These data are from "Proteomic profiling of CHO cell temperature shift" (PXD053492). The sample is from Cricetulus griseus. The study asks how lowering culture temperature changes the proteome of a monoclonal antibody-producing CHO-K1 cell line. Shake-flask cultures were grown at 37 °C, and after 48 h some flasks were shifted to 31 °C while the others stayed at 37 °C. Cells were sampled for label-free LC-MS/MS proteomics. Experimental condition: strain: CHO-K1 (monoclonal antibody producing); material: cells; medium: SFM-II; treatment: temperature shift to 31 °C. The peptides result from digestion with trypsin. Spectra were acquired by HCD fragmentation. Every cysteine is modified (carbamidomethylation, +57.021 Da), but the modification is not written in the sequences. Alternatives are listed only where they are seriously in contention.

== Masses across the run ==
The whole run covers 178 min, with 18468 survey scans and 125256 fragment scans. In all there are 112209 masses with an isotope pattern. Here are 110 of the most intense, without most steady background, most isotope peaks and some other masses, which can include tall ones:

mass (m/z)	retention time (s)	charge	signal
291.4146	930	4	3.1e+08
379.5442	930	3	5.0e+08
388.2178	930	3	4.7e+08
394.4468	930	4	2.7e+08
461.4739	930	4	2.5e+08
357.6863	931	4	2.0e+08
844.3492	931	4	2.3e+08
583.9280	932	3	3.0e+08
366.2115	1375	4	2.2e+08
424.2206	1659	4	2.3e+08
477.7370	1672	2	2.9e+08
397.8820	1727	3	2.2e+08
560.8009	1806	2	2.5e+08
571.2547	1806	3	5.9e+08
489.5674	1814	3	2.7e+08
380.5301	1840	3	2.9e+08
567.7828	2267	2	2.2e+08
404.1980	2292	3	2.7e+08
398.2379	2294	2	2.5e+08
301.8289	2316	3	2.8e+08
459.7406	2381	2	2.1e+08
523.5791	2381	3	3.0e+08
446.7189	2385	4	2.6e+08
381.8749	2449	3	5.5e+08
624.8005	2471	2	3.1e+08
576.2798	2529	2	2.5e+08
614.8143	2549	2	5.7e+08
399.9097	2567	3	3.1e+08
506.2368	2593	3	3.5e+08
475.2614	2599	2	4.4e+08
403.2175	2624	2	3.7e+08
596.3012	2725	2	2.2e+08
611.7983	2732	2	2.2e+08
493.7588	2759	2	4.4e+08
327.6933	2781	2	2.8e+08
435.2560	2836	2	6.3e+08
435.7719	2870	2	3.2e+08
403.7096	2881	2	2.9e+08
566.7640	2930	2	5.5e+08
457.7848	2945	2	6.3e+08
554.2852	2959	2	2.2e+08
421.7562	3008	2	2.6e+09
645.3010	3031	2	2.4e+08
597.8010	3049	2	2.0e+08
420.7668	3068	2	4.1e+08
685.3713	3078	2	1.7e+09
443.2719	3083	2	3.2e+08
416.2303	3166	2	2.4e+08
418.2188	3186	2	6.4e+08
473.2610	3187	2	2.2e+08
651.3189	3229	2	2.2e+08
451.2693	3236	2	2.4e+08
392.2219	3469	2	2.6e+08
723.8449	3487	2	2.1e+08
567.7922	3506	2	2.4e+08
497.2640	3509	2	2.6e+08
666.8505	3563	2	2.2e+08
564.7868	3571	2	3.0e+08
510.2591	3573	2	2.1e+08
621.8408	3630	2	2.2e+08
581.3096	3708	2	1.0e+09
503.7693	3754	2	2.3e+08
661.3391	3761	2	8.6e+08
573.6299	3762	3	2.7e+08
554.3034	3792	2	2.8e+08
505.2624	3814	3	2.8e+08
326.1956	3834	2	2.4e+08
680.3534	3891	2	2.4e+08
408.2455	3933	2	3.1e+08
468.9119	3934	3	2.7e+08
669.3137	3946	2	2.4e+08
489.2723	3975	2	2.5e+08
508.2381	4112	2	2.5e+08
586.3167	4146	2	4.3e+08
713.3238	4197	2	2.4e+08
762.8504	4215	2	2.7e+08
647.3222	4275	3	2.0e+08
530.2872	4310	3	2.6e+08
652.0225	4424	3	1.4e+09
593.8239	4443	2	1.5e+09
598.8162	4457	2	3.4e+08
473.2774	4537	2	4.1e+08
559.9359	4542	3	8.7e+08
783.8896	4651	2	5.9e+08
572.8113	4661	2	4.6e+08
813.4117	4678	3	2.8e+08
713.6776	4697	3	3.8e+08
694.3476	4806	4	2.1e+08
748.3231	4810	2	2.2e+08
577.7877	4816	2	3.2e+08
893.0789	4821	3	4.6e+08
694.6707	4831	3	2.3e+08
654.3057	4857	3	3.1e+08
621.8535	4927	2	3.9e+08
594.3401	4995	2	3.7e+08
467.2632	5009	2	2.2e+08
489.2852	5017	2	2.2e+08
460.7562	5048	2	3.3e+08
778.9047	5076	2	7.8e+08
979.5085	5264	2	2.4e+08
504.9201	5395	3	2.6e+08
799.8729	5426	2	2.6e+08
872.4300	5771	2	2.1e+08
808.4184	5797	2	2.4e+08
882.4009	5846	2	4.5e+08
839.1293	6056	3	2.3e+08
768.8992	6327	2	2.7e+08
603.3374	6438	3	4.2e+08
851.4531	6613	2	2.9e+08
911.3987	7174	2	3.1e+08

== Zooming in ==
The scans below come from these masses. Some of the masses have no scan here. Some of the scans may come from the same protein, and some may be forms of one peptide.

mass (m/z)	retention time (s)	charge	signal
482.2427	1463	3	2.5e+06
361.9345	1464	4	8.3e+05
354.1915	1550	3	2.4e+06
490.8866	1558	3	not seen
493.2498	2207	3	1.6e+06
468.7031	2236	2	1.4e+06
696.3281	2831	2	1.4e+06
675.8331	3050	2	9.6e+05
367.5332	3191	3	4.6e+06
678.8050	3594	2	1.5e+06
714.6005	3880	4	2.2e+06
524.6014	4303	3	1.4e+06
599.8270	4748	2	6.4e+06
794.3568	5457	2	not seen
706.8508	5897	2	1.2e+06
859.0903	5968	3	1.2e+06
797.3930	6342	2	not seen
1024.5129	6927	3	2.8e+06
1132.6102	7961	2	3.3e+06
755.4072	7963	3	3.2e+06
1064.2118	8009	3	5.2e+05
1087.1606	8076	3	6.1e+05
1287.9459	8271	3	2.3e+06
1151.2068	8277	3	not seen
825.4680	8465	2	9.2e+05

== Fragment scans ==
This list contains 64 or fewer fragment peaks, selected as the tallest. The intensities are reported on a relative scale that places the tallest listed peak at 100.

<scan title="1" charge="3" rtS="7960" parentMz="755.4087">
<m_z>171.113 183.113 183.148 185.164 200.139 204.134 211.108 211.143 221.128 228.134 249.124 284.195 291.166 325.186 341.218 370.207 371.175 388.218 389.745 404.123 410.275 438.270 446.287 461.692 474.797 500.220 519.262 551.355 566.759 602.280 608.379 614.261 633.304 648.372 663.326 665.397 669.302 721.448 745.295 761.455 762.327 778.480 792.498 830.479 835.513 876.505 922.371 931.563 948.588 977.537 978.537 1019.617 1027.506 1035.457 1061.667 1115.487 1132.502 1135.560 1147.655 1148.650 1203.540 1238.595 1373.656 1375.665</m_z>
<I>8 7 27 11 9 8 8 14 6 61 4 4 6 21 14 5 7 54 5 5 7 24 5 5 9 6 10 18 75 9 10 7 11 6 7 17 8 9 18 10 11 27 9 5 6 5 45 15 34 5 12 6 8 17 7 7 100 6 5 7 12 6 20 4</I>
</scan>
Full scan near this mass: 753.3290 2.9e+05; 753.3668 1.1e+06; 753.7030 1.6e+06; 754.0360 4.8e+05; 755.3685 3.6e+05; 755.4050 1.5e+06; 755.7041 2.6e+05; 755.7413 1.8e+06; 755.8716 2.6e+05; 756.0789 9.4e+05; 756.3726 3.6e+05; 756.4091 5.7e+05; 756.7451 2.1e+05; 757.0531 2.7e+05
Annotation:
| m/z | ion |
|---|---|
| 204.134 | y(2) |
| 291.166 | y(3) |
| 388.218 | y(4) |
| 519.262 | y(5) |
| 633.304 | y(6) |
| 922.371 | y(8) |
| 461.692 | y(8)^2 |
| 1035.457 | y(9) |
| 1132.502 | y(10) |
| 566.759 | y(10)^2 |
| 1203.540 | y(11) |
| 602.280 | y(11)^2 |
| 1373.656 | y(13) |
| 228.134 | b(2) |
| 341.218 | b(3) |
| 438.270 | b(4) |
| 551.355 | b(5) |
| 665.397 | b(6) |
| 778.480 | b(7) |
| 948.588 | b(9) |
| 1061.667 | b(10) |
| 370.207 | y(4)-18 |
| 1115.487 | y(10)-17 |
| 211.108 | b(2)-17 |
| 648.372 | b(6)-17 |
| 761.455 | b(7)-17 |
| 931.563 | b(9)-17 |
| 200.139 | a(2) |
| 410.275 | a(4) |
| 171.113 | internal-IG |
| 183.148 | internal-LP-28 |
| 211.143 | internal-LP |
| 284.195 | internal-IIG |
| 325.186 | internal-NLP |
| 371.175 | internal-PLC |
| 404.123 | internal-CEN |
| 500.220 | internal-PLCE |
| 608.379 | internal-PINIIG |
| 614.261 | internal-PLCEN |
| 745.295 | internal-PLCENM |
Peptide call: LNLPINIIGLAPLCENMPSGK
Reliability: confident
Protein: Cytosol aminopeptidase (Lap3, A0A098KXE1)

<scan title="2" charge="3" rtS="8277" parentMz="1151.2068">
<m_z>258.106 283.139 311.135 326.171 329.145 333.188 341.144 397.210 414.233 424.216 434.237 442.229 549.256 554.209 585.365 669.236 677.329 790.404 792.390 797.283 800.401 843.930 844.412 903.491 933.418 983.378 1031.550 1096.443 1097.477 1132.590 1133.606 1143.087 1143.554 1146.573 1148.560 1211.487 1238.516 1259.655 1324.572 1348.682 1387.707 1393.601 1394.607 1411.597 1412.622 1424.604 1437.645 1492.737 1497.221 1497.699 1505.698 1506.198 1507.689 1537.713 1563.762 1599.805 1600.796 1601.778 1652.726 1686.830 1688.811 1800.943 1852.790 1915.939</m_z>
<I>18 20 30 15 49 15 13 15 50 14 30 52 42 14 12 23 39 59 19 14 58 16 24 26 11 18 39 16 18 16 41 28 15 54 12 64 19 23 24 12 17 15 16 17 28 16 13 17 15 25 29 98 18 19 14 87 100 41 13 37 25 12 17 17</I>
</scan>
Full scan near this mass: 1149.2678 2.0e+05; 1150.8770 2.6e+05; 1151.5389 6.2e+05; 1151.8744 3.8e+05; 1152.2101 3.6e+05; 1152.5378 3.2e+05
Annotation:
| m/z | ion |
|---|---|
| 333.188 | y(3) |
| 434.237 | y(4) |
| 549.256 | y(5) |
| 677.329 | y(6) |
| 790.404 | y(7) |
| 903.491 | y(8) |
| 1031.550 | y(9) |
| 1146.573 | y(10) |
| 1259.655 | y(11) |
| 1387.707 | y(12) |
| 1599.805 | y(14) |
| 800.401 | y(14)^2 |
| 1686.830 | y(15) |
| 843.930 | y(15)^2 |
| 1505.698 | y(26)^2 |
| 258.106 | b(3) |
| 329.145 | b(4) |
| 442.229 | b(5) |
| 1238.516 | b(12) |
| 1424.604 | b(13) |
| 1652.726 | b(15) |
| 1852.790 | b(17) |
| 311.135 | b(4)-18 |
| 424.216 | b(5)-18 |
| 414.233 | a(5) |
| 341.144 | internal-PDQ |
| 554.209 | internal-PPEDD |
| 669.236 | internal-PPEDDD |
| 1506.198 | y(26)^2 M+1 |
| 1600.796 | y(14) M+1 |
Peptide call: EGAALPPEDDDQWLDLSPDQLDQLLQDTTGR
Reliability: confident
Protein: Ecdysoneless cell cycle regulator (Ecd, G3I2P4)

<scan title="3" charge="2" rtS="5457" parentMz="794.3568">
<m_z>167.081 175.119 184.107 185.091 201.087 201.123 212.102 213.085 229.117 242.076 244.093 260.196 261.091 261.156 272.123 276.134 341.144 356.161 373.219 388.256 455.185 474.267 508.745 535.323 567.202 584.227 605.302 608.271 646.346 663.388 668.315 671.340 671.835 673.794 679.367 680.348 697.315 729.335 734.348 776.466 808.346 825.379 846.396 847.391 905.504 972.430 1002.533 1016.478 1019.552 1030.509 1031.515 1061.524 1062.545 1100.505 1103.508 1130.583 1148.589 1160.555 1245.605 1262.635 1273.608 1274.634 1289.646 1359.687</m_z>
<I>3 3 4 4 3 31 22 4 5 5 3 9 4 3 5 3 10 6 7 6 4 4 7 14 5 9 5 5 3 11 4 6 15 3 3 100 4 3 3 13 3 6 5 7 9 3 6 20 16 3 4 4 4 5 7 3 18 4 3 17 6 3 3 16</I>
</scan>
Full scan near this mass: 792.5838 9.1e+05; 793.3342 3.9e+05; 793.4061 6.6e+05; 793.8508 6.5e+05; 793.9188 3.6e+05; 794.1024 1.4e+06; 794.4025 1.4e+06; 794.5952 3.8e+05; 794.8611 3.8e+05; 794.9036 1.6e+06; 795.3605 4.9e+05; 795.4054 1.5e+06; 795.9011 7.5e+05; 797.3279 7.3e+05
Annotation:
| m/z | ion |
|---|---|
| 175.119 | y(1) |
| 373.219 | y(3) |
| 474.267 | y(4) |
| 605.302 | y(5) |
| 734.348 | y(6) |
| 1016.478 | y(9) |
| 508.745 | y(9)^2 |
| 1103.508 | y(10) |
| 356.161 | b(3) |
| 608.271 | y(11)-17^2 |
| 673.794 | y(12)-17^2 |
Peptide call: (pyro)-QLMESPANEMTPTR
Reliability: fairly confident
Protein: Cytosol aminopeptidase (Lap3, A0A098KXE1)
Another precursor seems to contribute: DIPNENELQFQIK [z=2] - b(2) 229.117, y(2) 260.196, y(3) 388.256, y(4) 535.323, y(6) 776.466, y(7) 905.504, y(8) 1019.552, y(9) 1148.589, y(10) 1262.635, y(11) 1359.687

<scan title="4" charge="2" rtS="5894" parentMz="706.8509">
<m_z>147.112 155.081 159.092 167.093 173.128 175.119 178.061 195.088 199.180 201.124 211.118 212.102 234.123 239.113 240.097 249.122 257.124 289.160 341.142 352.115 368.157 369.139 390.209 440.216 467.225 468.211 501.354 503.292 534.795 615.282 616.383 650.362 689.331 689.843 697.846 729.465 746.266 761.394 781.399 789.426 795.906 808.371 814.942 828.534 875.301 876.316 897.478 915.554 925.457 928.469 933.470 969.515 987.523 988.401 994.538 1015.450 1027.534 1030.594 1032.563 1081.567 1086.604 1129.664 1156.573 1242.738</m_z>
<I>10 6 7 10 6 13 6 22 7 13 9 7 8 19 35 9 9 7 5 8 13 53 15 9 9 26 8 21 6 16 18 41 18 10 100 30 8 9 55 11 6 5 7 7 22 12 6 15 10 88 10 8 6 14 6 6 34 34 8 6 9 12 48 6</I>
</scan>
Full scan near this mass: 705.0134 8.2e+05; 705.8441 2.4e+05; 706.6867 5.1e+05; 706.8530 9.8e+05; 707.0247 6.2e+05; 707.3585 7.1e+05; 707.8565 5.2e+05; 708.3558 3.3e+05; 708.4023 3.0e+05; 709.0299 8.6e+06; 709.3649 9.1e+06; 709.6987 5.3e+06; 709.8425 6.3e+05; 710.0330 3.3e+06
Annotation:
| m/z | ion |
|---|---|
| 175.119 | y(1) |
| 289.160 | y(2) |
| 390.209 | y(3) |
| 503.292 | y(4) |
| 650.362 | y(5) |
| 781.399 | y(6) |
| 928.469 | y(7) |
| 1027.534 | y(8) |
| 1156.573 | y(9) |
| 257.124 | b(2) |
| 239.113 | b(2)-18 |
| 240.097 | b(2)-17 |
| 368.157 | b(3)-18 |
| 369.139 | b(3)-17 |
| 467.225 | b(4)-18 |
| 468.211 | b(4)-17 |
| 615.282 | b(5)-17 |
| 697.846 | prec-18^2 |
Peptide call: QQEVFMFLTNR
Reliability: confident
Protein: Procollagen-lysine,2-oxoglutarate 5-dioxygenase 1 (H671_2g5902, A0A061II70)

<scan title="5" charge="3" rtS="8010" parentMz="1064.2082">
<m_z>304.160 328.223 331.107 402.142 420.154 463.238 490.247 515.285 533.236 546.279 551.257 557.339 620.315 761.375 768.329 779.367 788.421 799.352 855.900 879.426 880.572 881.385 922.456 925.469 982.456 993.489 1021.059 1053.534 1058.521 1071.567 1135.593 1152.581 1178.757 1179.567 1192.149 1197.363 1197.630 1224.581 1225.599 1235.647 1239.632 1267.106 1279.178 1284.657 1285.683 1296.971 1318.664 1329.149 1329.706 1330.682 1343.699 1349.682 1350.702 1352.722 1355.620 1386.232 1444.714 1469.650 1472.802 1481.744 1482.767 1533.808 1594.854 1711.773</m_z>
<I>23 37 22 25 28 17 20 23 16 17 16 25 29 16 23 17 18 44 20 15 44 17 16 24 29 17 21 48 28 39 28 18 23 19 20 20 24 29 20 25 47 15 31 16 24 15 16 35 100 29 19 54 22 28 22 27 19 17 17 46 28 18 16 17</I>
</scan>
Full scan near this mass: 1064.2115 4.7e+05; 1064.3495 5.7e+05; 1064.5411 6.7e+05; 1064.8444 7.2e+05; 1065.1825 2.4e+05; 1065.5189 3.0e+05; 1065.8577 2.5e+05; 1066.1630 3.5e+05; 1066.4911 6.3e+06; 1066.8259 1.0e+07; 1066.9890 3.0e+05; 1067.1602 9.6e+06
Annotation:
| m/z | ion |
|---|---|
| 557.339 | y(5) |
| 880.572 | y(8) |
| 1178.757 | y(11) |
| 1021.059 | y(18)^2 |
| 1071.567 | y(19)^2 |
| 1135.593 | y(20)^2 |
| 1192.149 | y(21)^2 |
| 1235.647 | y(22)^2 |
| 1279.178 | y(23)^2 |
| 1329.706 | y(24)^2 |
| 1386.232 | y(25)^2 |
| 420.154 | b(4) |
| 533.236 | b(5) |
| 331.107 | b(3)-18 |
| 402.142 | b(4)-18 |
| 1058.521 | prec-17^3 |
Peptide call: CSTAITSSLQTMQ(deam)QDMIDGLKPLLPVSVR
Reliability: tentative
Other contenders: CSTAITSSLQTMQQ(deam)DMIDGLKPLLPVSVR (tentative)
Protein: Procollagen-lysine,2-oxoglutarate 5-dioxygenase 1 (H671_2g5902, A0A061II70), if the peptide is right

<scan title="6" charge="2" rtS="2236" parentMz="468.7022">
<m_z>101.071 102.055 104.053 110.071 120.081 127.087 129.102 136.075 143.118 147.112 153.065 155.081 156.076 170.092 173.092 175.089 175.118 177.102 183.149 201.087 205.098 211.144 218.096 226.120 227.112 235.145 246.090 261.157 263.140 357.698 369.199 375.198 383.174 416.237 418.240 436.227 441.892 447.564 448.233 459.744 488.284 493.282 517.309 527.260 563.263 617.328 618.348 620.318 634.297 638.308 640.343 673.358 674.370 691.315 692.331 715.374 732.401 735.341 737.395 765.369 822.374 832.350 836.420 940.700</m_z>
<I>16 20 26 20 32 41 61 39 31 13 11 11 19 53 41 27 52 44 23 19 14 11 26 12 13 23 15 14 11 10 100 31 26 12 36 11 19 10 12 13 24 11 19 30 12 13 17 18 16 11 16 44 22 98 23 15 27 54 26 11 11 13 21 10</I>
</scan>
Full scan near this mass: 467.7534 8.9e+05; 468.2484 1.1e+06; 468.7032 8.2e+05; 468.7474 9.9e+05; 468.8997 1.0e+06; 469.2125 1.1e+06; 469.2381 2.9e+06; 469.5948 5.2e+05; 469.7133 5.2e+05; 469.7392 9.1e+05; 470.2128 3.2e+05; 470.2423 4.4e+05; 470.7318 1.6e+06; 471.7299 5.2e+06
Annotation:
| m/z | ion |
|---|---|
| 175.118 | y(1) |
| 448.233 | y(3) |
| 563.263 | y(4) |
| 634.297 | y(5) |
| 691.315 | y(6) |
| 246.090 | b(2) |
| 218.096 | a(2) |
| 104.053 | immonium M |
Peptide call: NMGADLCR
Reliability: confident
Protein: Procollagen-lysine,2-oxoglutarate 5-dioxygenase 1 (H671_2g5902, A0A061II70)

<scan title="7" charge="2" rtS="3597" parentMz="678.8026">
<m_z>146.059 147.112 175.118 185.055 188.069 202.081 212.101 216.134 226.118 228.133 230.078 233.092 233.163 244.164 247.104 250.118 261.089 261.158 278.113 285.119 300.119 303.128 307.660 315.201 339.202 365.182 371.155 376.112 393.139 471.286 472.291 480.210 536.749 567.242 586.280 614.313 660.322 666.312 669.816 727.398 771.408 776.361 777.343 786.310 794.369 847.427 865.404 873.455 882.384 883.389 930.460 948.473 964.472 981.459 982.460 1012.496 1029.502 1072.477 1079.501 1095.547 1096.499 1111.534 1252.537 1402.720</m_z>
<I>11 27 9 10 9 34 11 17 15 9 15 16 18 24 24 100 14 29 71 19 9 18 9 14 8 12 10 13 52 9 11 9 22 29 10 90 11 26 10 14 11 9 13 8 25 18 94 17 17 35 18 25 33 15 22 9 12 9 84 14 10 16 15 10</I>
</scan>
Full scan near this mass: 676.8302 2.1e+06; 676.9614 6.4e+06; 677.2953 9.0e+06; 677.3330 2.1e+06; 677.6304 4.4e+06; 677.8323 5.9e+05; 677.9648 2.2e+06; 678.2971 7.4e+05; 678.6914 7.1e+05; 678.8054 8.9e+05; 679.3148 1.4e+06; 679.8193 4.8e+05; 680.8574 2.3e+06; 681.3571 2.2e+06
Annotation:
| m/z | ion |
|---|---|
| 147.112 | y(1) |
| 365.182 | y(3) |
| 480.210 | y(4) |
| 567.242 | y(5) |
| 666.312 | y(6) |
| 794.369 | y(7) |
| 865.404 | y(8) |
| 964.472 | y(9) |
| 1079.501 | y(10) |
| 278.113 | b(2) |
| 393.139 | b(3) |
| 776.361 | y(7)-18 |
| 777.343 | y(7)-17 |
| 261.089 | b(2)-17 |
| 376.112 | b(3)-17 |
| 250.118 | a(2) |
| 228.133 | internal-QV |
Peptide call: NYDVAQVSDSMK
Reliability: confident
Protein: Ecdysoneless cell cycle regulator (Ecd, G3I2P4)
Another precursor seems to contribute: SNTISKPYISNTLPSDAPK [z=3] - b(2) 202.081, y(2) 244.164, b(3) 303.128, y(3) 315.201, y(6) 614.313, y(7) 727.398, y(13) 1402.720

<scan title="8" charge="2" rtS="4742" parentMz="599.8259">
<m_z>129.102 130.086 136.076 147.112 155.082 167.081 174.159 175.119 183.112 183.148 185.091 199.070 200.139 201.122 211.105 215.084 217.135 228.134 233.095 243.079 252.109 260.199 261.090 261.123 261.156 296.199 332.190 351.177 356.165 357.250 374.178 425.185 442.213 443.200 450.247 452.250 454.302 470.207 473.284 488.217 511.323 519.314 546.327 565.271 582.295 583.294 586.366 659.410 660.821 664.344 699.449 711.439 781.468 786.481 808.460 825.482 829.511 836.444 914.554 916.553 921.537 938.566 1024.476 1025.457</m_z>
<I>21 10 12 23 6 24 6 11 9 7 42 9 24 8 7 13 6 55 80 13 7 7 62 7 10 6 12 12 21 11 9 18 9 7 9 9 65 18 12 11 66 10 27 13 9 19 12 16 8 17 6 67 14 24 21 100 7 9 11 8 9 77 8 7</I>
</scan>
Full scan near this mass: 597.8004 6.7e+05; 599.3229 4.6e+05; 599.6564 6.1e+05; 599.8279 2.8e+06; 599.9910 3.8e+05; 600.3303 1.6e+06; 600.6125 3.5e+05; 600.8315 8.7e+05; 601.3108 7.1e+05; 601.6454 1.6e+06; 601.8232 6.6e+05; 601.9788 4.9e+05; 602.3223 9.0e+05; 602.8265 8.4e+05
Annotation:
| m/z | ion |
|---|---|
| 147.112 | y(1) |
| 260.199 | y(2) |
| 357.250 | y(3) |
| 454.302 | y(4) |
| 511.323 | y(5) |
| 711.439 | y(7) |
| 825.482 | y(8) |
| 938.566 | y(9) |
| 261.090 | b(2) |
| 374.178 | b(3) |
| 488.217 | b(4) |
| 129.102 | y(1)-18 |
| 130.086 | y(1)-17 |
| 808.460 | y(8)-17 |
| 921.537 | y(9)-17 |
| 243.079 | b(2)-18 |
| 356.165 | b(3)-18 |
| 470.207 | b(4)-18 |
| 583.294 | b(5)-18 |
| 233.095 | a(2) |
| 155.082 | internal-GP |
| 183.112 | internal-IS-18 |
| 200.139 | internal-LN-28 |
| 201.122 | internal-IS |
| 228.134 | internal-LN |
Peptide call: EMLNISGPPLK
Reliability: confident
Protein: Cytosol aminopeptidase (Lap3, A0A098KXE1)
Another precursor seems to contribute: NHVVDVSESGLITIAGGK [z=3] - b(2) 252.109, y(3) 261.156, y(4) 332.190, b(3) 351.177, b(4) 450.247, y(6) 546.327, b(5) 565.271, y(7) 659.410, b(6) 664.344, y(9) 829.511

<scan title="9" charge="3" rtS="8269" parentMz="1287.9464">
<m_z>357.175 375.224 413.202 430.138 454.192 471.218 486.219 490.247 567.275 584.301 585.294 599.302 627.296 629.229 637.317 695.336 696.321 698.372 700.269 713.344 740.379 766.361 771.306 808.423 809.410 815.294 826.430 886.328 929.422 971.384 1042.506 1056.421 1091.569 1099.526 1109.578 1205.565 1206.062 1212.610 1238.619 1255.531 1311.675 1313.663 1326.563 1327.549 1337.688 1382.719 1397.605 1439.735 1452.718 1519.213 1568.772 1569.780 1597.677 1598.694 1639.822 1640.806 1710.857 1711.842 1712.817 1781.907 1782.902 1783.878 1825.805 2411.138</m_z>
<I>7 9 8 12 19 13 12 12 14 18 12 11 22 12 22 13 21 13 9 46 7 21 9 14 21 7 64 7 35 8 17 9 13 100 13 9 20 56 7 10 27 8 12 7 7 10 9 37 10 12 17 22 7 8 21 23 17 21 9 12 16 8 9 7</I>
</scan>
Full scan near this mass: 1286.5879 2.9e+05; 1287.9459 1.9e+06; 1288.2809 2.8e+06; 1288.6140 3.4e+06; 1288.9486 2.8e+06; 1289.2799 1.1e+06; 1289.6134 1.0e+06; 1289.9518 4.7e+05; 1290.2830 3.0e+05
Annotation:
| m/z | ion |
|---|---|
| 375.224 | y(3) |
| 490.247 | y(4) |
| 637.317 | y(5) |
| 766.361 | y(6) |
| 929.422 | y(7) |
| 1042.506 | y(8) |
| 1099.526 | y(9) |
| 1212.610 | y(10) |
| 1311.675 | y(11) |
| 1382.719 | y(12) |
| 1439.735 | y(13) |
| 1568.772 | y(14) |
| 1639.822 | y(15) |
| 1710.857 | y(16) |
| 1781.907 | y(17) |
| 1205.565 | y(23)^2 |
| 471.218 | b(4) |
| 584.301 | b(5) |
| 713.344 | b(6) |
| 826.430 | b(7) |
| 1109.578 | b(10) |
| 1238.619 | b(11) |
| 1337.688 | b(12) |
| 1452.718 | b(13) |
| 454.192 | b(4)-17 |
| 567.275 | b(5)-17 |
| 695.336 | b(6)-18 |
| 696.321 | b(6)-17 |
| 808.423 | b(7)-18 |
| 809.410 | b(7)-17 |
| 1091.569 | b(10)-18 |
| 357.175 | internal-QDL |
| 413.202 | internal-PSVE |
| 430.138 | internal-DPCG |
| 486.219 | internal-QDLE |
| 627.296 | internal-PSVEVD |
| 629.229 | internal-PCGDAQ |
| 1206.062 | y(23)^2 M+1 |
| 1569.780 | y(14) M+1 |
| 1782.902 | y(17) M+1 |
Peptide call: QVQDLELPSVEVDPCGDAQAAAEGAVLGLYEFDDLK
Reliability: confident
Protein: Cytosol aminopeptidase (Lap3, A0A098KXE1)

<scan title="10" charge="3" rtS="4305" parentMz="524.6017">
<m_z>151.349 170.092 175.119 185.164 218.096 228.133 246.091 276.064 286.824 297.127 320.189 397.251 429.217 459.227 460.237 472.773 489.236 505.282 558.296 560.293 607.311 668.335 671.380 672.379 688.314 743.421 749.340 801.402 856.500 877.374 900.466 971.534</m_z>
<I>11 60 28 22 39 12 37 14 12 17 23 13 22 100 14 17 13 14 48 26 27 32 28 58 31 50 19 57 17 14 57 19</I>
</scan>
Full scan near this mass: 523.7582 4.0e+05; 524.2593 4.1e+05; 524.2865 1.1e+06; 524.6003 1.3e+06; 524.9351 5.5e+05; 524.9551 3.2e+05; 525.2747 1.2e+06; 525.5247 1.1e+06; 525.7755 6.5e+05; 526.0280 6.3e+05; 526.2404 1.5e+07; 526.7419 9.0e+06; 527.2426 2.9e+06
Annotation:
| m/z | ion |
|---|---|
| 397.251 | y(3) |
| 672.379 | y(5) |
| 743.421 | y(6) |
| 856.500 | y(7) |
| 971.534 | y(8) |
| 607.311 | y(10)^2 |
| 246.091 | b(2) |
| 218.096 | a(2) |
Peptide call: NMLNQDLAFQHIK
Reliability: confident
Protein: Lysophospholipase-like protein 1 (Lyplal1, A0A8C2QJB4)

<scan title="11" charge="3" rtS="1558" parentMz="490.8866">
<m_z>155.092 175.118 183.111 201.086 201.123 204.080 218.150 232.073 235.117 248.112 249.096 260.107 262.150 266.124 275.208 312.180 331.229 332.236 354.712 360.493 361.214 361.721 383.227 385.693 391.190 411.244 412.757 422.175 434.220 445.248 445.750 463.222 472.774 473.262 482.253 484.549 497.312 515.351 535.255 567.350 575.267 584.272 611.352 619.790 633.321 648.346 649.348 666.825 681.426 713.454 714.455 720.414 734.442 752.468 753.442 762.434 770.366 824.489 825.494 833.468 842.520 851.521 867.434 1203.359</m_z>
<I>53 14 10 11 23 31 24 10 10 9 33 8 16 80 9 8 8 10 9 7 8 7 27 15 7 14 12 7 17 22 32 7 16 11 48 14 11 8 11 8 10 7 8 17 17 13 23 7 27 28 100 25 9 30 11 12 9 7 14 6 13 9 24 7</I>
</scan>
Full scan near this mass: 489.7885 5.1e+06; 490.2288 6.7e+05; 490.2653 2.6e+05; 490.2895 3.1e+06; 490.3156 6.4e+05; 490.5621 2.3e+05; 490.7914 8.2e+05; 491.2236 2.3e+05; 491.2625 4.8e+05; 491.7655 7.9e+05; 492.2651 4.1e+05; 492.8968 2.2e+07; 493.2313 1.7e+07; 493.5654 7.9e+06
Annotation:
| m/z | ion |
|---|---|
| 175.118 | y(1) |
| 262.150 | y(2) |
| 391.190 | y(3) |
| 633.321 | y(5) |
| 770.366 | y(6) |
| 385.693 | y(6)^2 |
| 867.434 | y(7) |
| 434.220 | y(7)^2 |
| 584.272 | y(10)^2 |
| 619.790 | y(11)^2 |
| 232.073 | b(2) |
| 575.267 | y(10)-18^2 |
| 204.080 | a(2) |
| 484.549 | prec-18^3 |
Peptide call: CAAEGNPHELESR isolated at M+1
Reliability: confident
Protein: Striatin-4 (A0A8C2LED1)

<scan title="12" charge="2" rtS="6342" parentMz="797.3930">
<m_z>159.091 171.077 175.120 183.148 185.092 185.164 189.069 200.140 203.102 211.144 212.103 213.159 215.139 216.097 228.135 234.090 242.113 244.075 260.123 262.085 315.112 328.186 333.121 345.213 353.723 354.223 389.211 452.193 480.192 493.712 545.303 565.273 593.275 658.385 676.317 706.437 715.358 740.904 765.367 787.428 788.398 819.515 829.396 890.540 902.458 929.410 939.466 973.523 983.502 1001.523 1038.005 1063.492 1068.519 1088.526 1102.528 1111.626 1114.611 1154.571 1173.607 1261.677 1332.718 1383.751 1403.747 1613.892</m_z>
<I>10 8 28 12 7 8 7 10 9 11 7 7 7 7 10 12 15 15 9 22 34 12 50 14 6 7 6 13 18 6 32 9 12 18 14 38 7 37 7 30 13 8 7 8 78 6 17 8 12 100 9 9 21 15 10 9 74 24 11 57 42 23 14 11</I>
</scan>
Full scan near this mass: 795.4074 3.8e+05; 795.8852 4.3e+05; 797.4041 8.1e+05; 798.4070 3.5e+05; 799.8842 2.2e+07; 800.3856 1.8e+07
Annotation:
| m/z | ion |
|---|---|
| 175.120 | y(1) |
| 389.211 | y(3) |
| 545.303 | y(5) |
| 658.385 | y(6) |
| 787.428 | y(7) |
| 902.458 | y(8) |
| 1001.523 | y(9) |
| 1114.611 | y(10) |
| 1261.677 | y(11) |
| 1332.718 | y(12) |
| 262.085 | b(2) |
| 333.121 | b(3) |
| 480.192 | b(4) |
| 593.275 | b(5) |
| 983.502 | y(9)-18 |
| 244.075 | b(2)-18 |
| 315.112 | b(3)-18 |
| 234.090 | a(2) |
| 452.193 | a(4) |
| 788.398 | prec-18^2 |
| 185.164 | internal-LV-28 |
| 213.159 | internal-LV |
| 328.186 | internal-LVD |
Peptide call: CTAFLVDELGVVDR
Reliability: fairly confident
Protein: Procollagen-lysine,2-oxoglutarate 5-dioxygenase 1 (H671_2g5902, A0A061II70)

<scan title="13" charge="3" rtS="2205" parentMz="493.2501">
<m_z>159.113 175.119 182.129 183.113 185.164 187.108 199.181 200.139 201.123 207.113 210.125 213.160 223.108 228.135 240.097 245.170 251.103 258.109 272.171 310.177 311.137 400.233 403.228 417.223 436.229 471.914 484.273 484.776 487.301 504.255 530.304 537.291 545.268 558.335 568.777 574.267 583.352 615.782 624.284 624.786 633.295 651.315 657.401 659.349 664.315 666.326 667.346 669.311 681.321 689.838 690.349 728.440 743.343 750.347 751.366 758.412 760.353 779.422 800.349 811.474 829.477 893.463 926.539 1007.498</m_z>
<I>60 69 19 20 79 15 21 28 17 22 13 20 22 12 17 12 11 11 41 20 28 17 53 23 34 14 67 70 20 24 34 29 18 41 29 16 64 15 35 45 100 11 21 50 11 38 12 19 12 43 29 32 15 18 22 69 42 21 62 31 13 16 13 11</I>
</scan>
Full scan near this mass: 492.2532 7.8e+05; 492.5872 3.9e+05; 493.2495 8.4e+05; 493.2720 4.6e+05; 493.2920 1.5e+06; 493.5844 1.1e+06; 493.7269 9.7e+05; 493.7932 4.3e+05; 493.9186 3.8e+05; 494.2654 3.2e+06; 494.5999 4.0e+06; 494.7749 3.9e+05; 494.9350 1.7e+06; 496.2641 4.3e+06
Annotation:
| m/z | ion |
|---|---|
| 175.119 | y(1) |
| 272.171 | y(2) |
| 400.233 | y(3) |
| 537.291 | y(4) |
| 666.326 | y(5) |
| 779.422 | y(6) |
| 893.463 | y(7) |
| 1007.498 | y(8) |
| 504.255 | y(8)^2 |
| 568.777 | y(9)^2 |
| 633.295 | y(10)^2 |
| 689.838 | y(11)^2 |
| 213.160 | b(2) |
| 624.284 | y(10)-18^2 |
| 624.786 | y(10)-17^2 |
| 681.321 | b(6)-18 |
| 185.164 | a(2) |
Peptide call: VLEENNLEHQPR
Reliability: confident
Protein: Oxysterol-binding protein (Osbpl3, A0A8C2MEM6)
Another precursor seems to contribute: EQAVALAQR [z=2] - b(2) 258.109, y(4) 487.301, y(5) 558.335, y(6) 657.401, y(7) 728.440

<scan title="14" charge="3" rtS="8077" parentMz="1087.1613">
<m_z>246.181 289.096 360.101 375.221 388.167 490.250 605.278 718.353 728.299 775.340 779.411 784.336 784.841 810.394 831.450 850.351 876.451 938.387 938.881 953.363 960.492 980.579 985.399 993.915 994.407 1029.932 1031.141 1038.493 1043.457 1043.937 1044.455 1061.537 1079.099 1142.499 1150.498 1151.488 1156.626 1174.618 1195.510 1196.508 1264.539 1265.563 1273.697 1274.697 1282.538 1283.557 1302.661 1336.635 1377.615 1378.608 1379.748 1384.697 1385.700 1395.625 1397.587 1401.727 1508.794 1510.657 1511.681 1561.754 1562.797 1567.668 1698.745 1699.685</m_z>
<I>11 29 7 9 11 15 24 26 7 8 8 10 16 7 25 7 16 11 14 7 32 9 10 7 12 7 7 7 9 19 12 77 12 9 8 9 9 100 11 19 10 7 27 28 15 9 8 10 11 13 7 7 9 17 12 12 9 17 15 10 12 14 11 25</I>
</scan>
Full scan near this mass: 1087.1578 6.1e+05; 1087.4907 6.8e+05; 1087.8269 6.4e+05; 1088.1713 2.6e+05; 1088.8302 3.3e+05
Annotation:
| m/z | ion |
|---|---|
| 246.181 | y(2) |
| 375.221 | y(3) |
| 490.250 | y(4) |
| 605.278 | y(5) |
| 718.353 | y(6) |
| 831.450 | y(7) |
| 960.492 | y(8) |
| 1061.537 | y(9) |
| 1174.618 | y(10) |
| 1273.697 | y(11) |
| 1401.727 | y(12) |
| 1561.754 | y(13) |
| 953.363 | b(8) |
| 1195.510 | b(10) |
| 1282.538 | b(11) |
| 1395.625 | b(12) |
| 1510.657 | b(13) |
| 1567.668 | b(14) |
| 784.336 | b(14)^2 |
| 993.915 | b(17)^2 |
| 1043.457 | b(18)^2 |
| 1150.498 | b(20)^2 |
| 1156.626 | y(10)-18 |
| 1384.697 | y(12)-17 |
| 1264.539 | b(11)-18 |
| 1377.615 | b(12)-18 |
| 1378.608 | b(12)-17 |
| 775.340 | b(14)-18^2 |
| 985.399 | b(17)-17^2 |
| 289.096 | internal-CQ |
| 360.101 | internal-DDE |
| 388.167 | internal-CQV |
| 784.841 | b(14)^2 M+1 |
| 1274.697 | y(11) M+1 |
| 1385.700 | y(12)-17 M+1 |
Peptide call: ISNDCPEHLESIDGMCQVLTELIDDEVK
Reliability: confident
Protein: Lysophospholipase-like protein 1 (Lyplal1, A0A8C2QJB4)

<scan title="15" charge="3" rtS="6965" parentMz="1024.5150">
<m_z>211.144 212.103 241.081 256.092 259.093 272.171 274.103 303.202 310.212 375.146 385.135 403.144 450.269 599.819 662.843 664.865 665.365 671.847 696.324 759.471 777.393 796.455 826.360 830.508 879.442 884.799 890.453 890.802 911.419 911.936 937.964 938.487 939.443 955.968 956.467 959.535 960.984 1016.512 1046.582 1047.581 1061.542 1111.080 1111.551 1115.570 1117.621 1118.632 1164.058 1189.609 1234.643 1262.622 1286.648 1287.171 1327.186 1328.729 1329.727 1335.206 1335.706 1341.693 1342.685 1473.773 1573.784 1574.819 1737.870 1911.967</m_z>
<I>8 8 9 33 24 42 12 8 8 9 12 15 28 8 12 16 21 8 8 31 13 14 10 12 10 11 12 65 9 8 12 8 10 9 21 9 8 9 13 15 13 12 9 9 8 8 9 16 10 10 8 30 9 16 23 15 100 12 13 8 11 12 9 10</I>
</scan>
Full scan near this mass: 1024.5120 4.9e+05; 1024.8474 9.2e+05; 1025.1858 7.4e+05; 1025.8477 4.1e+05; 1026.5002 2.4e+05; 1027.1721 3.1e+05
Annotation:
| m/z | ion |
|---|---|
| 303.202 | y(3) |
| 450.269 | y(4) |
| 759.471 | y(7) |
| 830.508 | y(8) |
| 1046.582 | y(10) |
| 1117.621 | y(11) |
| 1328.729 | y(13) |
| 664.865 | y(13)^2 |
| 1335.206 | y(25)^2 |
| 274.103 | b(3) |
| 403.144 | b(4) |
| 696.324 | b(7) |
| 956.467 | b(9) |
| 256.092 | b(3)-18 |
| 385.135 | b(4)-18 |
| 911.936 | b(17)-18^2 |
| 310.212 | internal-PLV |
| 665.365 | y(13)^2 M+1 |
| 1047.581 | y(10) M+1 |
| 1118.632 | y(11) M+1 |
| 1329.727 | y(13) M+1 |
Peptide call: GSEEPPVFLEIHYTGSPNASEAPLVFVGK
Reliability: fairly confident
Protein: Cytosol aminopeptidase (Lap3, A0A098KXE1)

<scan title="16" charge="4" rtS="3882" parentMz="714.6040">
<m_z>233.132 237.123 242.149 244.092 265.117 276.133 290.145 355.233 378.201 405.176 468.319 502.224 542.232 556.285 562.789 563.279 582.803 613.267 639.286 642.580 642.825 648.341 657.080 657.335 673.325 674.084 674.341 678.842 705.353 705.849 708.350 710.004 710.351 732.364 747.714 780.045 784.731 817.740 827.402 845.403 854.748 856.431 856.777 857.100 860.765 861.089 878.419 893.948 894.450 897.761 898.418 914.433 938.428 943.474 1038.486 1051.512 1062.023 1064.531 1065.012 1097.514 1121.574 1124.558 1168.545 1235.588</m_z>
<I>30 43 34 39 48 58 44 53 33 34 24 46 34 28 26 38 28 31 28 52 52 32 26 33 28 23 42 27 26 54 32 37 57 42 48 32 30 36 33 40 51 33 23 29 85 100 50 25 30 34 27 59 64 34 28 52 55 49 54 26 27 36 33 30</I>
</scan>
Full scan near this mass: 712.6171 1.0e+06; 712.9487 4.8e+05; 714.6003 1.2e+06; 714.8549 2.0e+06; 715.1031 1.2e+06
Annotation:
| m/z | ion |
|---|---|
| 290.145 | y(2) |
| 405.176 | y(3) |
| 542.232 | y(4) |
| 613.267 | y(5) |
| 827.402 | y(7) |
| 914.433 | y(8) |
| 1124.558 | y(10) |
| 562.789 | y(10)^2 |
| 732.364 | y(13)^2 |
| 563.279 | y(15)^3 |
| 893.948 | y(16)^2 |
| 943.474 | y(17)^2 |
| 1064.531 | y(19)^2 |
| 747.714 | y(20)^3 |
| 856.431 | y(23)^3 |
| 817.740 | b(24)^3 |
| 894.450 | b(26)^3 |
| 1235.588 | y(11)-17 |
| 1051.512 | b(11)-18 |
| 710.351 | prec-17^4 |
Peptide call: GSSGPTQINQVVSHPNQPLSITAHDDR
Reliability: confident
Protein: Striatin-4 (A0A8C2LED1)
Another precursor seems to contribute: TYIIGELHPDDR [z=2] - b(2) 265.117, b(3) 378.201, y(4) 502.224, y(5) 639.286, y(8) 938.428

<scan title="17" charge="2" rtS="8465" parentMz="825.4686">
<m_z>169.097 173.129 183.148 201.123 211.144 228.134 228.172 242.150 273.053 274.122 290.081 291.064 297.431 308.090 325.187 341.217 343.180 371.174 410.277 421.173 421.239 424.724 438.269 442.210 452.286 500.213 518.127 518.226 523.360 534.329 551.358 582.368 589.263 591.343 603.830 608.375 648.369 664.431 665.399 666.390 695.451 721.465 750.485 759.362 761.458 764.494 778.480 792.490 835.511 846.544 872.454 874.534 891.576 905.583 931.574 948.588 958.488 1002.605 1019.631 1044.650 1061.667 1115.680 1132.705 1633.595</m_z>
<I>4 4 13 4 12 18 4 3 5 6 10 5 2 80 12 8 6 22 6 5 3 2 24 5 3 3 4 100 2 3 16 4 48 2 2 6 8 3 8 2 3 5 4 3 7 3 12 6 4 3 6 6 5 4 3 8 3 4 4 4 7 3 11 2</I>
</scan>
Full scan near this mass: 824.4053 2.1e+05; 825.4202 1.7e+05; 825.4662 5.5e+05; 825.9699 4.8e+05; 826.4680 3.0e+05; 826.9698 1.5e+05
Compared with scan 1, the neutral mass is about 614.28 Da lighter. Recurring here: scan 1's b(2), b(3), b(4), b(5), b(6), b(7), b(9) and b(10). Moved by the same mass: that scan's y(8) to 308.090 (y(2) here), y(9) to 421.173 (y(3) here), y(10) to 518.226 (y(4) here), y(11) to 589.263 (y(5) here), y(13) to 759.362 (y(7) here).
Annotation:
| m/z | ion |
|---|---|
| 308.090 | y(2) |
| 421.173 | y(3) |
| 518.226 | y(4) |
| 589.263 | y(5) |
| 759.362 | y(7) |
| 872.454 | y(8) |
| 228.134 | b(2) |
| 341.217 | b(3) |
| 438.269 | b(4) |
| 551.358 | b(5) |
| 665.399 | b(6) |
| 778.480 | b(7) |
| 891.576 | b(8) |
| 948.588 | b(9) |
| 1061.667 | b(10) |
| 1132.705 | b(11) |
| 290.081 | y(2)-18 |
| 500.213 | y(4)-18 |
| 421.239 | b(4)-17 |
| 534.329 | b(5)-17 |
| 648.369 | b(6)-17 |
| 761.458 | b(7)-17 |
| 874.534 | b(8)-17 |
| 1044.650 | b(10)-17 |
| 1115.680 | b(11)-17 |
| 410.277 | a(4) |
| 523.360 | a(5) |
| 750.485 | a(7) |
| 169.097 | internal-AP |
| 183.148 | internal-LP-28 |
| 211.144 | internal-LP |
| 242.150 | internal-GLA |
| 274.122 | internal-LC |
| 325.187 | internal-NLP |
| 371.174 | internal-PLC |
| 442.210 | internal-APLC |
| 608.375 | internal-PINIIG |
Peptide call: LNLPINIIGLAPLCE
Reliability: confident
Protein: Cytosol aminopeptidase (Lap3, A0A098KXE1)

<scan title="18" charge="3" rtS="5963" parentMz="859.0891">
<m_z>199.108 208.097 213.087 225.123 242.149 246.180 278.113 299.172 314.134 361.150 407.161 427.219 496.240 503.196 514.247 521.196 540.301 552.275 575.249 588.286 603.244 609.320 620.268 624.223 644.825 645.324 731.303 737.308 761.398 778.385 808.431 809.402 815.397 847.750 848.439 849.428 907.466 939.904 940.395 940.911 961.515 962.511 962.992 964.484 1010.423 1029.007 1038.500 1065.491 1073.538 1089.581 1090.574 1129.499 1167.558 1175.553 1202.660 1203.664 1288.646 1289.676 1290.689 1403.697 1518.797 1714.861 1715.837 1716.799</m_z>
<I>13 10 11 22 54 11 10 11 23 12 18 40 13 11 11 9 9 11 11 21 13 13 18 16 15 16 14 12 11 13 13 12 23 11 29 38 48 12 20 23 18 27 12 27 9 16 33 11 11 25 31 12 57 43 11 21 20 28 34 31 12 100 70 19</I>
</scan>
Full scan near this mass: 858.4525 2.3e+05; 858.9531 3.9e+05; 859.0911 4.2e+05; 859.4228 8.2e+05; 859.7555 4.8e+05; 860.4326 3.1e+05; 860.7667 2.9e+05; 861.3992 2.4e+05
Annotation:
| m/z | ion |
|---|---|
| 552.275 | y(4) |
| 907.466 | y(7) |
| 1038.500 | y(8) |
| 1175.553 | y(9) |
| 588.286 | y(9)^2 |
| 1288.646 | y(10) |
| 644.825 | y(10)^2 |
| 809.402 | y(13)^2 |
| 1714.861 | y(14) |
| 964.484 | y(16)^2 |
| 1029.007 | y(17)^2 |
| 1167.558 | y(20)^2 |
| 242.149 | b(2) |
| 299.172 | b(3) |
| 849.428 | y(14)-17^2 |
| 225.123 | b(2)-17 |
| 278.113 | internal-GGY |
| 540.301 | internal-PTIDI |
| 645.324 | y(10)^2 M+1 |
Peptide call: IQGGYENVPTIDIHMNQITFER
Reliability: confident
Protein: Procollagen-lysine,2-oxoglutarate 5-dioxygenase 1 (H671_2g5902, A0A061II70)
Another precursor seems to contribute: TPDLSIQLSSADLEVK [z=2] - b(2) 199.108, y(2) 246.180, b(3) 314.134, b(4) 427.219, b(5) 514.247, y(7) 761.398, y(8) 848.439, y(9) 961.515, y(10) 1089.581, y(11) 1202.660

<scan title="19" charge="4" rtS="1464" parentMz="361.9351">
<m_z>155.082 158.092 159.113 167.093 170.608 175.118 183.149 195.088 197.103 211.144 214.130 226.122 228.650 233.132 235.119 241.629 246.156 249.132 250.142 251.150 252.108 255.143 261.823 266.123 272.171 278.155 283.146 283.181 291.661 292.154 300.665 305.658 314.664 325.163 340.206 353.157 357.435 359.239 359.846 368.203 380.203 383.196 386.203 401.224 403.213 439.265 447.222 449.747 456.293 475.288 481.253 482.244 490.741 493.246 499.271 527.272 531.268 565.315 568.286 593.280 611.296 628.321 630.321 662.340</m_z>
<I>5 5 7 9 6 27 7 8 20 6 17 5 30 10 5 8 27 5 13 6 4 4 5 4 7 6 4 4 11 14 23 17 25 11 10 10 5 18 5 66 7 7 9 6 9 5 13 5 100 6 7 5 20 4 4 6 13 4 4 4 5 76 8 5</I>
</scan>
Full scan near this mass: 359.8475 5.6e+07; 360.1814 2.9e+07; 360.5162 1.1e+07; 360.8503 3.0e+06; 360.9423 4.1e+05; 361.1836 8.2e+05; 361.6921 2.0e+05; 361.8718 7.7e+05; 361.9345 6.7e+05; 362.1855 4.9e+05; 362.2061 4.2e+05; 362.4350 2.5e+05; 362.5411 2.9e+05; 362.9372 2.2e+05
Annotation:
| m/z | ion |
|---|---|
| 175.118 | y(1) |
| 272.171 | y(2) |
| 403.213 | y(3) |
| 531.268 | y(4) |
| 628.321 | y(5) |
| 314.664 | y(5)^2 |
| 383.196 | y(6)^2 |
| 447.222 | y(8)^2 |
| 490.741 | y(9)^2 |
| 359.846 | y(10)^3 |
| 214.130 | b(2) |
| 368.203 | b(4) |
| 233.132 | b(5)^2 |
| 158.092 | y(1)-17 |
| 255.143 | y(2)-17 |
| 611.296 | y(5)-17 |
| 197.103 | b(2)-17 |
| 662.340 | b(8)-18 |
| 340.206 | a(4) |
| 357.435 | prec-18^4 |
| 482.244 | prec^3 |
| 155.082 | internal-PG |
| 167.093 | internal-GH-28 |
| 195.088 | internal-GH |
| 235.119 | internal-HP |
| 266.123 | internal-AGH |
| 353.157 | internal-SAGH |
Peptide call: GRPGPSAGHPQMPR
Reliability: confident
Protein: Protein transport protein Sec31A (Sec31a, A0A9J7KCA8)
Another precursor seems to contribute: KHNFTPLAR [z=3] - y(2) 246.156, y(3) 359.239, b(3) 380.203, y(4) 456.293, b(4) 527.272

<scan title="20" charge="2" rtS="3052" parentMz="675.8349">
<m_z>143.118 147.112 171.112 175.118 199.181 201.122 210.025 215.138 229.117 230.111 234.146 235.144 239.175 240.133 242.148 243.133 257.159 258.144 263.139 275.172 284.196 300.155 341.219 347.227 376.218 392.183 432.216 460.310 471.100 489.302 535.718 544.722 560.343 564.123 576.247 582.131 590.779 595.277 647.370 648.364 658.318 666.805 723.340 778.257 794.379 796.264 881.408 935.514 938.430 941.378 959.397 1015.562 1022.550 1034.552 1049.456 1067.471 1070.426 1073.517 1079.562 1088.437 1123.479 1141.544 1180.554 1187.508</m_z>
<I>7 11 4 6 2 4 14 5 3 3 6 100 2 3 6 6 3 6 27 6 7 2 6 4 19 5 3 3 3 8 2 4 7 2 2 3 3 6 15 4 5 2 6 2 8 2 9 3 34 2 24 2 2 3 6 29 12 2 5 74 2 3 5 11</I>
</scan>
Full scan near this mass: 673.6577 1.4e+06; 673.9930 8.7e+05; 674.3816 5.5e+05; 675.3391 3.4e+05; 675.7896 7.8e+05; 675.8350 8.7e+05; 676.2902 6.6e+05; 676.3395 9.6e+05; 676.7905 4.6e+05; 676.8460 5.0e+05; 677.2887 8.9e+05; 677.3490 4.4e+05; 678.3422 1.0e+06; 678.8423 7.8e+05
Annotation:
| m/z | ion |
|---|---|
| 175.118 | y(1) |
| 432.216 | y(3) |
| 595.277 | y(4) |
| 723.340 | y(5) |
| 794.379 | y(6) |
| 881.408 | y(7) |
| 938.430 | y(8) |
| 1067.471 | y(9) |
| 1180.554 | y(10) |
| 590.779 | y(10)^2 |
| 171.112 | b(2) |
| 284.196 | b(3) |
| 1049.456 | y(9)-18 |
| 143.118 | a(2) |
| 300.155 | internal-IEG |
Peptide call: GLIEGSAQYQER
Reliability: confident
Protein: Ecdysoneless cell cycle regulator (Ecd, G3I2P4)

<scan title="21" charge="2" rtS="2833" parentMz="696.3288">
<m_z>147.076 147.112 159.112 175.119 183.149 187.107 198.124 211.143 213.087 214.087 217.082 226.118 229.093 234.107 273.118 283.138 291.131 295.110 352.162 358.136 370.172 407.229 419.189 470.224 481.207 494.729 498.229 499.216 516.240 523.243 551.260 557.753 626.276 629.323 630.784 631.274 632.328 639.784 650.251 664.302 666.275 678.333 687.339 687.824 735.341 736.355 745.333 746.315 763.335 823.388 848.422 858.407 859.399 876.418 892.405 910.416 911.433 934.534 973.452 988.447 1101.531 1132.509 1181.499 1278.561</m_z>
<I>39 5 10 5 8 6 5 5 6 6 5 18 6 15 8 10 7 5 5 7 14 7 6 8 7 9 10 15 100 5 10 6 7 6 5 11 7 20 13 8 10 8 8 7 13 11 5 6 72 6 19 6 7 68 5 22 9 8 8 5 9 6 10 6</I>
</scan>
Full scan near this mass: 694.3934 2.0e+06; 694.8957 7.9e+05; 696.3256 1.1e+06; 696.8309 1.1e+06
Annotation:
| m/z | ion |
|---|---|
| 147.076 | y(1) |
| 234.107 | y(2) |
| 291.131 | y(3) |
| 419.189 | y(4) |
| 516.240 | y(5) |
| 629.323 | y(6) |
| 1278.561 | y(12) |
| 639.784 | y(12)^2 |
| 211.143 | b(2) |
| 626.276 | b(6) |
| 763.335 | b(7) |
| 876.418 | b(8) |
| 1101.531 | b(10) |
| 217.082 | y(2)-17 |
| 273.118 | y(3)-18 |
| 498.229 | y(5)-18 |
| 499.216 | y(5)-17 |
| 630.784 | y(12)-18^2 |
| 631.274 | y(12)-17^2 |
| 858.407 | b(8)-18 |
| 859.399 | b(8)-17 |
| 183.149 | a(2) |
| 735.341 | a(7) |
| 848.422 | a(8) |
| 198.124 | internal-PQ-28 |
| 213.087 | internal-PD |
| 226.118 | internal-PQ |
| 283.138 | internal-PQG |
| 370.172 | internal-PQGS |
| 650.251 | internal-PDNADH |
Peptide call: LPDNADHIPQGSQ
Reliability: confident
Protein: Ecdysoneless cell cycle regulator (Ecd, G3I2P4)

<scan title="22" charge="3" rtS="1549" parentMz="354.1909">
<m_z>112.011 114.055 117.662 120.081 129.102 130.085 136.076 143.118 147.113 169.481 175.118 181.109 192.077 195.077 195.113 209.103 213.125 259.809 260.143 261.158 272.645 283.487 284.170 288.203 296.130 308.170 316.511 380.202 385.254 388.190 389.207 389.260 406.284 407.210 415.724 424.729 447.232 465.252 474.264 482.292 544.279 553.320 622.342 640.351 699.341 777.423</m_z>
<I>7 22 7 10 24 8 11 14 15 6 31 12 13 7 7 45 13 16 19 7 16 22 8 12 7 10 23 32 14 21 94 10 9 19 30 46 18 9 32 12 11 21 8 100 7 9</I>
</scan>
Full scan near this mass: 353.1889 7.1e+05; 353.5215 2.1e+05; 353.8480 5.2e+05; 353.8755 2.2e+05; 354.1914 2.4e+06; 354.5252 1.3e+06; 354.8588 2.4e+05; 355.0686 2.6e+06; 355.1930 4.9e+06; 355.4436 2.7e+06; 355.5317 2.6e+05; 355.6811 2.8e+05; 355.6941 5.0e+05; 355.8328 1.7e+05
Annotation:
| m/z | ion |
|---|---|
| 175.118 | y(1) |
| 288.203 | y(2) |
| 482.292 | y(4) |
| 553.320 | y(5) |
| 640.351 | y(6) |
| 777.423 | y(7) |
| 389.207 | y(7)^2 |
| 259.809 | y(7)^3 |
| 424.729 | y(8)^2 |
| 283.487 | y(8)^3 |
| 474.264 | y(9)^2 |
| 316.511 | y(9)^3 |
| 114.055 | b(1) |
| 213.125 | b(2) |
| 465.252 | y(4)-17 |
| 622.342 | y(6)-18 |
| 380.202 | y(7)-18^2 |
| 415.724 | y(8)-18^2 |
| 195.113 | b(2)-18 |
| 181.109 | internal-AH-28 |
| 209.103 | internal-AH |
| 308.170 | internal-VAH |
Peptide call: (ac)-AVAHSAGHLR
Reliability: confident
Protein: Lysophospholipase-like protein 1 (Lyplal1, A0A8C2QJB4)

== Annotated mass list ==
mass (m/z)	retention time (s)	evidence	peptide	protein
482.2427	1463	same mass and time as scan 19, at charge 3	GRPGPSAGHPQMPR	Sec31a
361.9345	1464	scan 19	GRPGPSAGHPQMPR	Sec31a
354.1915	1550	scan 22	(ac)-AVAHSAGHLR	Lyplal1
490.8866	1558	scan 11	CAAEGNPHELESR isolated at M+1	Striatin-4 (A0A8C2LED1)
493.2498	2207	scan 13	VLEENNLEHQPR	Osbpl3
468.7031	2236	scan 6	NMGADLCR	Procollagen-lysine,2-oxoglutarate 5-dioxygenase 1 (A0A061II70)
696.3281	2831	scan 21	LPDNADHIPQGSQ	Ecd
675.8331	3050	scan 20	GLIEGSAQYQER	Ecd
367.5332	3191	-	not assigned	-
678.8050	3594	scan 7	NYDVAQVSDSMK	Ecd
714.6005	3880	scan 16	GSSGPTQINQVVSHPNQPLSITAHDDR	Striatin-4 (A0A8C2LED1)
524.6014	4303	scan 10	NMLNQDLAFQHIK	Lyplal1
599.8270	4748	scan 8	EMLNISGPPLK	Lap3
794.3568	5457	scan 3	(pyro)-QLMESPANEMTPTR	Lap3
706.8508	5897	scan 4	QQEVFMFLTNR	Procollagen-lysine,2-oxoglutarate 5-dioxygenase 1 (A0A061II70)
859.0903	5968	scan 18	IQGGYENVPTIDIHMNQITFER	Procollagen-lysine,2-oxoglutarate 5-dioxygenase 1 (A0A061II70)
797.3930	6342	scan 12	CTAFLVDELGVVDR	Procollagen-lysine,2-oxoglutarate 5-dioxygenase 1 (A0A061II70)
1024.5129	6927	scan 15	GSEEPPVFLEIHYTGSPNASEAPLVFVGK	Lap3
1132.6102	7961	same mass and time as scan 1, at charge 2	LNLPINIIGLAPLCENMPSGK	Lap3
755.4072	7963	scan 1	LNLPINIIGLAPLCENMPSGK	Lap3
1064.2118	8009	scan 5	CSTAITSSLQTMQ(deam)QDMIDGLKPLLPVSVR (only a guess)	Procollagen-lysine,2-oxoglutarate 5-dioxygenase 1 (A0A061II70), if the peptide is right
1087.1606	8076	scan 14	ISNDCPEHLESIDGMCQVLTELIDDEVK	Lyplal1
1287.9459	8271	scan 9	QVQDLELPSVEVDPCGDAQAAAEGAVLGLYEFDDLK	Lap3
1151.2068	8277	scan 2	EGAALPPEDDDQWLDLSPDQLDQLLQDTTGR	Ecd
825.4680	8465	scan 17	LNLPINIIGLAPLCE	Lap3

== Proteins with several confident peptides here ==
- Scans 1, 3, 8, 9, 15 and 17: 6 peptides of Cytosol aminopeptidase (Lap3, A0A098KXE1). These scans cover residues 69-79, 131-166, 201-214, 254-282 and 322-342 of its 519 residues.
- Scans 2, 7, 20 and 21: 4 peptides of Ecdysoneless cell cycle regulator (Ecd, G3I2P4). These scans cover residues 348-359, 403-433, 447-458 and 628-640 of its 640 residues.
- Scans 4, 6, 12 and 18: 4 peptides of Procollagen-lysine,2-oxoglutarate 5-dioxygenase 1 (H671_2g5902, A0A061II70). These scans cover residues 219-226, 345-355, 445-466 and 856-869 of its 1153 residues. Scan 5 may belong here too.
- Scans 10, 14 and 22: 3 peptides of Lysophospholipase-like protein 1 (Lyplal1, A0A8C2QJB4). These scans cover residues 2-11, 44-56 and 84-111 of its 239 residues.
- Scans 11 and 16: 2 peptides of Striatin-4 (A0A8C2LED1). These scans cover residues 344-356 and 649-675 of its 769 residues.